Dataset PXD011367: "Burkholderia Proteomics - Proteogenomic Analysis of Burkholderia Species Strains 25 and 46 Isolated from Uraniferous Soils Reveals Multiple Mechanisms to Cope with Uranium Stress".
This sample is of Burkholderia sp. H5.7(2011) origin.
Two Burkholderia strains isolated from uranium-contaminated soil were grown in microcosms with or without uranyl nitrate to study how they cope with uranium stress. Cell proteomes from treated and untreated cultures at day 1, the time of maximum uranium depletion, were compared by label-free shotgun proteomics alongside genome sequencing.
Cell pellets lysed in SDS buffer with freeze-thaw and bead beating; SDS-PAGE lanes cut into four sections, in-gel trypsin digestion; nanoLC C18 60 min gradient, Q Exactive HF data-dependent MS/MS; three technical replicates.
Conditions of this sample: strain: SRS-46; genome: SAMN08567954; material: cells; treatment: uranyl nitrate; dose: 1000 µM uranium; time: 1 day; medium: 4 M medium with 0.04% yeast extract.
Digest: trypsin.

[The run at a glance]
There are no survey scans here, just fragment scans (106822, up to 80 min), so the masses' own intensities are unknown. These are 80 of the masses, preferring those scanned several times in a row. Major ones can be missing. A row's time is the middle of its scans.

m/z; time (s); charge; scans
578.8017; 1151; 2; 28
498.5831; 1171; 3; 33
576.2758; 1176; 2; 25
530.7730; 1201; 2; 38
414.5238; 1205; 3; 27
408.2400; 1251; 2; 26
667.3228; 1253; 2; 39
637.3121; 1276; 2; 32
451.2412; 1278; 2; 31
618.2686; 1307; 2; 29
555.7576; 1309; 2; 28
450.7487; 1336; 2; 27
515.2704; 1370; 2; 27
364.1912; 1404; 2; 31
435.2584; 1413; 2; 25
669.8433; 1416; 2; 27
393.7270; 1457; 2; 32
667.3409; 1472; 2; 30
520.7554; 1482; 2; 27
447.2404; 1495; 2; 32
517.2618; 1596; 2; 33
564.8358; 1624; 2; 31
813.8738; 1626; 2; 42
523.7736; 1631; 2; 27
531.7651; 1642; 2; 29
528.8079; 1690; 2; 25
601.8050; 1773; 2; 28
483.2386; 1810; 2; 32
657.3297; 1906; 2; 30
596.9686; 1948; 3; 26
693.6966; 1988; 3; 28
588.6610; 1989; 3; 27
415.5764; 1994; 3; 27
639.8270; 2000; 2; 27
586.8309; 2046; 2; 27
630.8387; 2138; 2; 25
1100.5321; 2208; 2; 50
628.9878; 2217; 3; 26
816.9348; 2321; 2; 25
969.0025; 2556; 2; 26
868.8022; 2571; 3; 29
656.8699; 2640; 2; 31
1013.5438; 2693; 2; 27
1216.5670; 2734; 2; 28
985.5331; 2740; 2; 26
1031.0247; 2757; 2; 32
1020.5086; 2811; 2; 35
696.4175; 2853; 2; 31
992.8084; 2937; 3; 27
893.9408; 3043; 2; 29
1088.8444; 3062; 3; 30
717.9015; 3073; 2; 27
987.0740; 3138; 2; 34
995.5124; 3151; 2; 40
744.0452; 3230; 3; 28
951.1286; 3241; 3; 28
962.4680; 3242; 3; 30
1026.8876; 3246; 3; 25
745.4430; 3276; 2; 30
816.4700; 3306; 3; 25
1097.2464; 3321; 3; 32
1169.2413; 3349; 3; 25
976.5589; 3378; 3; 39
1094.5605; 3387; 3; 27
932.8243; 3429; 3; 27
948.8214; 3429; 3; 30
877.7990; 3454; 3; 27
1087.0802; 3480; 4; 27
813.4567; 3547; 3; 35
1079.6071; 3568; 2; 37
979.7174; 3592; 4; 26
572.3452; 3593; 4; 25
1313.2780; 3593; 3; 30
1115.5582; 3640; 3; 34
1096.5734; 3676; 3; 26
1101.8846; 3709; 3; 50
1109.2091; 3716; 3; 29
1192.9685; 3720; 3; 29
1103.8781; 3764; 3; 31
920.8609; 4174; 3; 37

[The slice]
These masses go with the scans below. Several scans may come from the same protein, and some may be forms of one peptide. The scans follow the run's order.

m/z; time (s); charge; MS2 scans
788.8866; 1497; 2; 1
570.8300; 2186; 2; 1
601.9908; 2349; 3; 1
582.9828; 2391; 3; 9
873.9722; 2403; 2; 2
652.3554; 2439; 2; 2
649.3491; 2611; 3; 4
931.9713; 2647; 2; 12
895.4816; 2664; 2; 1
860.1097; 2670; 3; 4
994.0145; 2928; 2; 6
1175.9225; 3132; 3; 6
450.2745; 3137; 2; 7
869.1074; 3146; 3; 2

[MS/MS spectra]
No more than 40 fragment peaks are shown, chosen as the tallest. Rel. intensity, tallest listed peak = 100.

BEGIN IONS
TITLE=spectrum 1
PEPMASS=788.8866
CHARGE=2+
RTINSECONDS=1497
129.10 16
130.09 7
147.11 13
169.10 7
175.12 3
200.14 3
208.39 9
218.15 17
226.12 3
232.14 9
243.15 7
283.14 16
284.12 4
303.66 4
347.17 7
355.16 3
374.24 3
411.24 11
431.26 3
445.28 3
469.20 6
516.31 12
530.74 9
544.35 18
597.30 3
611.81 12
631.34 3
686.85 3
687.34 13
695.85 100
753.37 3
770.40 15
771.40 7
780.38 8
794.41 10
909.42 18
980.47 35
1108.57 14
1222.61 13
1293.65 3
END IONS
Best hit: unknown

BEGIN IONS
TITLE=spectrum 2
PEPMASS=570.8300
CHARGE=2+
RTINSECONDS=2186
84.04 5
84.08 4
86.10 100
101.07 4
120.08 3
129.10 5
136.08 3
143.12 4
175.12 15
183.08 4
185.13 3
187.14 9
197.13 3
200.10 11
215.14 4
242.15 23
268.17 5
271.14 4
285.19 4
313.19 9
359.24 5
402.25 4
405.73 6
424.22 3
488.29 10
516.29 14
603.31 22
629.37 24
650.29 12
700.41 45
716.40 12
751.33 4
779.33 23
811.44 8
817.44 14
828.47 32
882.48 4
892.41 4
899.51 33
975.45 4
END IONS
Best hit: AGIAQAINNLR
Confidence in the match: 0.99
Source protein: Acyl-coenzyme A:6-aminopenicillanic acid acyl-transferase family protein (DM43_1159, A0AA88Z2I6, Burkholderia cepacia)
Ions assigned:
- imm(Q-NH3), 84.04
- imm(L/I), 86.10
- a2, 101.07
- y1, 175.12
- int. IA, 185.13
- int. AQ, 200.10
- b3, 242.15
- int. AQA, 271.14
- a4, 285.19
- b4, 313.19
- y3, 402.25
- b5-NH3, 424.22
- y4, 516.29
- y5, 629.37
- y6, 700.41
- y7-NH3, 811.44
- y7, 828.47
- y8-NH3, 882.48
- y8, 899.51

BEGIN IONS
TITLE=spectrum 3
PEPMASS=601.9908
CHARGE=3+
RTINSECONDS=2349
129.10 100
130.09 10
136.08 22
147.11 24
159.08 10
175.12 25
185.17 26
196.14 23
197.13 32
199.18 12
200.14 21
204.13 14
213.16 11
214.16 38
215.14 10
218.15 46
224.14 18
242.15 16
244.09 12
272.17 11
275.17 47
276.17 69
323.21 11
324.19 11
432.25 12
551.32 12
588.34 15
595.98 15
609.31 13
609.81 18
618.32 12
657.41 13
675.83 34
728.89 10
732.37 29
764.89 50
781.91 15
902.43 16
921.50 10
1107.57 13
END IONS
Best hit: QLVLDQEDFKVVD(+57.02)AK
Confidence in the match: 0.45
Other contenders: QLVLDQE(+57.02)DFKVVDAK - 0.25
Same sequence; the site is what is uncertain.
Source protein: Polyhydroxyalkanoate biosynthesis repressor PhaR (WJ35_03240, A0A1B4LAP8, Burkholderia ubonensis), if the peptide is right
Ions assigned for the first candidate:
- y1-H2O, 129.10
- y1-NH3, 130.09
- y1, 147.11
- y2-H2O, 200.14
- a2, 214.16
- y2, 218.15
- b2-H2O, 224.14
- b2, 242.15
- b3-H2O, 323.21
- b3-NH3, 324.19
- y7^2+, 432.25
- b5-H2O, 551.32
- y5, 588.34
- p-H2O^3+, 595.98
- y10-H2O^2+, 609.31
- y10-NH3^2+, 609.81
- y10^2+, 618.32
- y11^2+, 675.83
- y12^2+, 732.37
- y13^2+, 781.91
- y9, 1107.57

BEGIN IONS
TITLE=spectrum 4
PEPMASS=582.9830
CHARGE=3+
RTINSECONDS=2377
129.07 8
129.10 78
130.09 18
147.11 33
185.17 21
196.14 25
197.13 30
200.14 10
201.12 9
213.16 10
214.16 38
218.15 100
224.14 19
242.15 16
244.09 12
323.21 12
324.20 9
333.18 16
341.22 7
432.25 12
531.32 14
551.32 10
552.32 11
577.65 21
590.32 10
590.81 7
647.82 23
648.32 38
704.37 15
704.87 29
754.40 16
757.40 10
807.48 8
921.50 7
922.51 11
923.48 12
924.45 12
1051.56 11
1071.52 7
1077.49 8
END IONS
Best hit: QLVLDQEDFKVVDAK
Confidence in the match: 0.99
Source protein: Polyhydroxyalkanoate biosynthesis repressor PhaR (WJ35_03240, A0A1B4LAP8, Burkholderia ubonensis)
Ions assigned:
- y1-H2O, 129.10
- y1-NH3, 130.09
- y1, 147.11
- int. LV-CO, 185.17
- y2-H2O, 200.14
- y2-NH3, 201.12
- int. LV, 213.16
- a2, 214.16
- y2, 218.15
- b2-H2O, 224.14
- b2, 242.15
- int. DQ, 244.09
- b3-H2O, 323.21
- b3-NH3, 324.20
- y3, 333.18
- b3, 341.22
- y4, 432.25
- y5, 531.32
- b5-H2O, 551.32
- y8, 921.50

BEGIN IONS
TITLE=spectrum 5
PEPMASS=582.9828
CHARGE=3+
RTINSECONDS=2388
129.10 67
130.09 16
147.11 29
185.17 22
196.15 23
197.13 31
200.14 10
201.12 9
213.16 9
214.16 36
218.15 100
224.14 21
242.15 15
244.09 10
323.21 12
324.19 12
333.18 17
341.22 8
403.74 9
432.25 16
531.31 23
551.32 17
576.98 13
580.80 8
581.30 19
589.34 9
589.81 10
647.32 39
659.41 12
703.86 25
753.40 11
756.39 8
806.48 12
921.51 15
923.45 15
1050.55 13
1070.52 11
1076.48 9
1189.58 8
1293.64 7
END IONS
The same precursor as scan 4 and at about the same time. The peaks in common include that scan's b2, b3, y1, y2, y3, y4, y5 and y8.
Best hit: QLVLDQEDFKVVDAK
Confidence in the match: 0.99
Source protein: Polyhydroxyalkanoate biosynthesis repressor PhaR (WJ35_03240, A0A1B4LAP8, Burkholderia ubonensis)
Ions assigned:
- y1-H2O, 129.10
- y1-NH3, 130.09
- y1, 147.11
- int. LV-CO, 185.17
- y2-H2O, 200.14
- y2-NH3, 201.12
- int. LV, 213.16
- a2, 214.16
- y2, 218.15
- b2-H2O, 224.14
- b2, 242.15
- int. DQ, 244.09
- b3-H2O, 323.21
- b3-NH3, 324.19
- y3, 333.18
- b3, 341.22
- y7^2+, 403.74
- y4, 432.25
- y5, 531.31
- b5-H2O, 551.32
- p-H2O^3+, 576.98
- y10-H2O^2+, 580.80
- y10-NH3^2+, 581.30
- y10^2+, 589.81
- y11^2+, 647.32
- y6, 659.41
- y12^2+, 703.86
- y13^2+, 753.40
- b13-H2O^2+, 756.39
- y7, 806.48
- y8, 921.51
- b8-H2O, 923.45
- y9, 1050.55
- b9-H2O, 1070.52
- y11, 1293.64

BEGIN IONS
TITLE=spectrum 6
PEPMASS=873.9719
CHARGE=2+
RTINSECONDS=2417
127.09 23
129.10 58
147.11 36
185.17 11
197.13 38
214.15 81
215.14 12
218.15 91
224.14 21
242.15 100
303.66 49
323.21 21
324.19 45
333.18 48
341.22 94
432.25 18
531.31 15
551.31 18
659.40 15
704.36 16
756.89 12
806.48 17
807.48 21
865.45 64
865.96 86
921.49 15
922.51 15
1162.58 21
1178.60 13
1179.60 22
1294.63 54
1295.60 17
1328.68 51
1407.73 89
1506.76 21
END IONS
Same neutral mass as scan 4, at another charge. Recurring here: that scan's b2, b3, y1, y2, y3, y4 and y5.
Best hit: QLVLDQEDFKVVDAK
Confidence in the match: 0.99
Source protein: Polyhydroxyalkanoate biosynthesis repressor PhaR (WJ35_03240, A0A1B4LAP8, Burkholderia ubonensis)
Ions assigned:
- y1-H2O, 129.10
- y1, 147.11
- a2, 214.15
- y2, 218.15
- b2-H2O, 224.14
- b2, 242.15
- b3-H2O, 323.21
- b3-NH3, 324.19
- y3, 333.18
- b3, 341.22
- y4, 432.25
- y5, 531.31
- b5-H2O, 551.31
- y6, 659.40
- y7, 806.48
- p-NH3^2+, 865.45
- p-NH3^2+ M+1, 865.96
- y10, 1178.60

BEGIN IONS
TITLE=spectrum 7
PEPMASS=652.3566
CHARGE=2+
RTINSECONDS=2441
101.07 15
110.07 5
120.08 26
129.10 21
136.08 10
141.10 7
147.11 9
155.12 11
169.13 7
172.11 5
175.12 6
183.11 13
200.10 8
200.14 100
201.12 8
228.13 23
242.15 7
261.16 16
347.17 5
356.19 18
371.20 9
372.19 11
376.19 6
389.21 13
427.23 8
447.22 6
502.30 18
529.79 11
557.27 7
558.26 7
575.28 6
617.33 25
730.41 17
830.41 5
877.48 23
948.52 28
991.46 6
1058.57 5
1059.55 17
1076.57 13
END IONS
Best hit: NIQAFIDIQNK
Confidence in the match: 0.99
Source protein: Polyhydroxyalkanoate biosynthesis repressor PhaR (WJ35_03240, A0A1B4LAP8, Burkholderia ubonensis)
Ions assigned:
- imm(Q), 101.07
- imm(F), 120.08
- y1-H2O, 129.10
- y1, 147.11
- int. QA-CO, 172.11
- int. QA, 200.10
- a2, 200.14
- b2, 228.13
- int. IQ, 242.15
- y2, 261.16
- int. QAF, 347.17
- b3, 356.19
- y3-H2O, 371.20
- y3-NH3, 372.19
- int. FID, 376.19
- y3, 389.21
- b4, 427.23
- int. AFID, 447.22
- y4, 502.30
- y9-H2O^2+, 529.79
- b5-NH3, 557.27
- y5, 617.33
- y6, 730.41
- y7, 877.48
- y8, 948.52
- y9-H2O, 1058.57
- y9-NH3, 1059.55
- y9, 1076.57

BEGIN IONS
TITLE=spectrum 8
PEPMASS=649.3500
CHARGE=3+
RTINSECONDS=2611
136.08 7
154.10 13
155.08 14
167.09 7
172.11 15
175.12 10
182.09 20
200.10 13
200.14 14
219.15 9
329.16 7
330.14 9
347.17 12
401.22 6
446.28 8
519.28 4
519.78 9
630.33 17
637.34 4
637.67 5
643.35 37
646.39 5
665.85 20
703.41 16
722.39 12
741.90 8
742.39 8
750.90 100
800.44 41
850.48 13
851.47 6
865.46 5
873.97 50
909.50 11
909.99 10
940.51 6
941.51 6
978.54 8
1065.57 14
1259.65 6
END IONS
Best hit: unassigned

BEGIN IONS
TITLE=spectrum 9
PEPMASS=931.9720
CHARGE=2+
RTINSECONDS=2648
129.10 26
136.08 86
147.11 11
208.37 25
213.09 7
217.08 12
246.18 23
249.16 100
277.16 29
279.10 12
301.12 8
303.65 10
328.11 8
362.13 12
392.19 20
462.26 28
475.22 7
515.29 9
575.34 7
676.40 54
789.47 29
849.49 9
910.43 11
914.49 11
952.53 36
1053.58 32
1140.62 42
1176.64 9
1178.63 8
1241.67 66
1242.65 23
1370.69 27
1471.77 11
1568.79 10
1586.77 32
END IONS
Best hit: LYDTETSTYITLTDVK
Confidence in the match: 0.99
Source protein: Polyhydroxyalkanoate biosynthesis repressor PhaR (WJ35_03240, A0A1B4LAP8, Burkholderia ubonensis)
Ions assigned:
- y1-H2O, 129.10
- imm(Y), 136.08
- y1, 147.11
- int. DT, 217.08
- y2, 246.18
- a2, 249.16
- b2, 277.16
- int. YD, 279.10
- b3, 392.19
- y4, 462.26
- b4-H2O, 475.22
- y5, 575.34
- y6, 676.40
- y7, 789.47
- y8, 952.53
- y9, 1053.58
- y10, 1140.62
- y11, 1241.67
- y12, 1370.69
- y13, 1471.77
- y14-H2O, 1568.79
- y14, 1586.77

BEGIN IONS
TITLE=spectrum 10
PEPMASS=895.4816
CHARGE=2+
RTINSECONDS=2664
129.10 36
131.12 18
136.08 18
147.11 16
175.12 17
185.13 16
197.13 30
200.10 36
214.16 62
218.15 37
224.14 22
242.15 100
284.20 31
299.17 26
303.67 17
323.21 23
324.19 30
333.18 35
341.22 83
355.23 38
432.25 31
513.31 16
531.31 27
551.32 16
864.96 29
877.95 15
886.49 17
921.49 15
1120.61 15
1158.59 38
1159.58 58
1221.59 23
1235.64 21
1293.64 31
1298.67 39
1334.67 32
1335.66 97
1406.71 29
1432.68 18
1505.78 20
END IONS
Best hit: none found

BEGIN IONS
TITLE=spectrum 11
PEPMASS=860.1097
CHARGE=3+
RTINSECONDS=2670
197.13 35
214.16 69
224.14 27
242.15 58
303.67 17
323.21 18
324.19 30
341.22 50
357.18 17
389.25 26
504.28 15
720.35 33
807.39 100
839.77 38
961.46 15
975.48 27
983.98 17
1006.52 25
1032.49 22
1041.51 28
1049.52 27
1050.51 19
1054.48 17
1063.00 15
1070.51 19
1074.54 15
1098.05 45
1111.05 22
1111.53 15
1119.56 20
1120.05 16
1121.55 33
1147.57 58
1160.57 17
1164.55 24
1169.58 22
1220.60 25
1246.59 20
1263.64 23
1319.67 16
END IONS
Against scan 5, the neutral mass is about 831.38 Da heavier. The peaks in common include that scan's b2 and b3. Shifted by that mass, divided by the ion's charge: scan 5's y11^2+ to 1063.00 (y18^2+ here), y12^2+ to 1119.56 (y19^2+ here).
Best hit: QLVLDQEDFK(+43.01)VVDAKSSEDLTR
Confidence in the match: 0.75
Other contenders: QLVLDQEDFKVVDAK(+43.01)SSEDLTR - 0.05
Same sequence; the site is what is uncertain.
Source protein: Polyhydroxyalkanoate biosynthesis repressor PhaR (WJ35_03240, A0A1B4LAP8, Burkholderia ubonensis), if the peptide is right
Ions assigned for the first candidate:
- a2, 214.16
- b2-H2O, 224.14
- b2, 242.15
- b3-H2O, 323.21
- b3-NH3, 324.19
- b3, 341.22
- int. LDQ, 357.18
- y3, 389.25
- y4, 504.28
- y6, 720.35
- y7, 807.39
- y9, 1006.52
- y18-NH3^2+, 1054.48
- y18^2+, 1063.00
- b9-H2O, 1070.51
- y19-NH3^2+, 1111.05
- y19^2+, 1119.56
- y10, 1121.55
- y20-NH3^2+, 1160.57
- y11, 1220.60
- y12, 1319.67

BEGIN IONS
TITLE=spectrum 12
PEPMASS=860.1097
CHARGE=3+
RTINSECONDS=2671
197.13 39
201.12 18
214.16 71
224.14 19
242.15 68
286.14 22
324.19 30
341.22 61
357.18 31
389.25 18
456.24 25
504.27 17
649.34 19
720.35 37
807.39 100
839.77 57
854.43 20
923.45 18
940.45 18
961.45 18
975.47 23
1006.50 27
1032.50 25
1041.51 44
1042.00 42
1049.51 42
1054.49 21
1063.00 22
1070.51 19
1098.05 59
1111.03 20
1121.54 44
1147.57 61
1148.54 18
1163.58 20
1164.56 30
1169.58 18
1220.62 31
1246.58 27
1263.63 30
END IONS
Best hit: QLVLDQEDFKVVDAK(+43.01)SSEDLTR
Confidence in the match: 0.30
Other contenders: QLVLDQEDFK(+43.01)VVDAKSSEDLTR - 0.10
Same sequence; the site is what is uncertain.
Source protein: Polyhydroxyalkanoate biosynthesis repressor PhaR (WJ35_03240, A0A1B4LAP8, Burkholderia ubonensis), if the peptide is right
Ions assigned for the first candidate:
- a2, 214.16
- b2-H2O, 224.14
- b2, 242.15
- int. VDA, 286.14
- b3-NH3, 324.19
- b3, 341.22
- int. LDQ, 357.18
- y3, 389.25
- int. VLDQ, 456.24
- y4, 504.27
- b11-H2O^2+, 649.34
- y6, 720.35
- y7, 807.39
- p-NH3^3+, 854.43
- b8-H2O, 923.45
- y8-NH3, 961.45
- y9-NH3, 1032.50
- y9, 1049.51
- y18-NH3^2+, 1054.49
- y18^2+, 1063.00
- b9-H2O, 1070.51
- y19-NH3^2+, 1111.03
- y10, 1164.56
- y11-NH3, 1246.58
- y11, 1263.63

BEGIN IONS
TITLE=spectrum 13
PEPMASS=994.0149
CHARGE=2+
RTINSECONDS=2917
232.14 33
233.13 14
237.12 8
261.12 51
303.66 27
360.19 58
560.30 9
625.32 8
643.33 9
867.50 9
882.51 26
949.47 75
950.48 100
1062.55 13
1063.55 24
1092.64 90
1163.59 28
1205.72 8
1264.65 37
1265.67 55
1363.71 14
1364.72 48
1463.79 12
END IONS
Best hit: no confident match

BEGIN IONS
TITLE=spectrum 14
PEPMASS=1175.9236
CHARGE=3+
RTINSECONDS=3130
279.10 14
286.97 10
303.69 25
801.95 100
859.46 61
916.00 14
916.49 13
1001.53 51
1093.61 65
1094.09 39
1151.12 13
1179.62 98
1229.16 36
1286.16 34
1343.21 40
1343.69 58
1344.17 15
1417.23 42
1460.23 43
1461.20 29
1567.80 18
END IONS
Best hit: unassigned

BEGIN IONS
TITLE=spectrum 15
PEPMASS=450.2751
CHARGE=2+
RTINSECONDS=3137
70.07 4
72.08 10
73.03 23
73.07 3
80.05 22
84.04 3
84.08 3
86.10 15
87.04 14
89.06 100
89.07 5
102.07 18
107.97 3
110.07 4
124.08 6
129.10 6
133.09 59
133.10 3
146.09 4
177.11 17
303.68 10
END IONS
Best hit: no confident match

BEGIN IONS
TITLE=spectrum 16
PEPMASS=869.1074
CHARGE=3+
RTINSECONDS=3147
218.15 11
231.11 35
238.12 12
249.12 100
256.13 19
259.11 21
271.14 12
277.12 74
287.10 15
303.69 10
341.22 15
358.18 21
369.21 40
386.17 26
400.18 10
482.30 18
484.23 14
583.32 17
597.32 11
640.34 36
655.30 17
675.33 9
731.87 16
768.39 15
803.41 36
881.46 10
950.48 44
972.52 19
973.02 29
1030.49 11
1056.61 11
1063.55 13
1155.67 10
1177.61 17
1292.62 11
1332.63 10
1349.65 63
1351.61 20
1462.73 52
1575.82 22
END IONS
Best hit: EFVGNDPSALILGDNIFYGHDLAK
Confidence in the match: 0.99
Source protein: a variant or close relative of Glucose-1-phosphate thymidylyltransferase (WK67_07535, A0AAU8UBU2, Burkholderia ubonensis)
Ions assigned:
- y2, 218.15
- int. PSA-H2O, 238.12
- a2, 249.12
- int. PSA, 256.13
- b2-H2O, 259.11
- int. VGN, 271.14
- b2, 277.12
- int. GND, 287.10
- b3-H2O, 358.18
- int. PSAL, 369.21
- int. VGND, 386.17
- int. LGDN, 400.18
- int. PSALI, 482.30
- y5, 583.32
- y6, 640.34
- y12^2+, 675.33
- y13^2+, 731.87
- y7, 803.41
- y8, 950.48
- y18^2+, 972.52
- y18^2+ M+1, 973.02
- b10, 1030.49
- y9, 1063.55
- y10, 1177.61
- y11, 1292.62
- y12-NH3, 1332.63
- y12, 1349.65
- y13, 1462.73
- y14, 1575.82

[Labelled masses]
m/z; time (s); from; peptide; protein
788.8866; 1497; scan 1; unlabelled; -
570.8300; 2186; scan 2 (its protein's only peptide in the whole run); AGIAQAINNLR; Acyl-coenzyme A:6-aminopenicillanic acid acyl-transferase family protein (A0AA88Z2I6) (rests on one peptide)
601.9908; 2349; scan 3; QLVLDQEDFKVVD(+57.02)AK (only a guess); Polyhydroxyalkanoate biosynthesis repressor PhaR (A0A1B4LAP8), if the peptide is right
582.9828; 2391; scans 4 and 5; QLVLDQEDFKVVDAK; Polyhydroxyalkanoate biosynthesis repressor PhaR (A0A1B4LAP8)
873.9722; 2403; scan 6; QLVLDQEDFKVVDAK; Polyhydroxyalkanoate biosynthesis repressor PhaR (A0A1B4LAP8)
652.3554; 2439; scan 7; NIQAFIDIQNK; Polyhydroxyalkanoate biosynthesis repressor PhaR (A0A1B4LAP8)
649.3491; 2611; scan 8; unlabelled; -
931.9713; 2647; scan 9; LYDTETSTYITLTDVK; Polyhydroxyalkanoate biosynthesis repressor PhaR (A0A1B4LAP8)
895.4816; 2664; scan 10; unlabelled; -
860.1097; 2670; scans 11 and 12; QLVLDQEDFK(+43.01)VVDAKSSEDLTR (uncertain); Polyhydroxyalkanoate biosynthesis repressor PhaR (A0A1B4LAP8), if the peptide is right
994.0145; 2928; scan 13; unlabelled; -
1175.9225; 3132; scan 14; unlabelled; -
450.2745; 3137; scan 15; unlabelled; -
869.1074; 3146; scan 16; EFVGNDPSALILGDNIFYGHDLAK; a variant or close relative of Glucose-1-phosphate thymidylyltransferase (A0AAU8UBU2)

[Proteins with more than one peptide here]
- Scans 4, 5, 6, 7 and 9: 3 peptides of Polyhydroxyalkanoate biosynthesis repressor PhaR (WJ35_03240, A0A1B4LAP8, Burkholderia ubonensis). These scans cover residues 20-50 and 102-112 of its 188 residues. Scans 3, 11 and 12 may belong here too.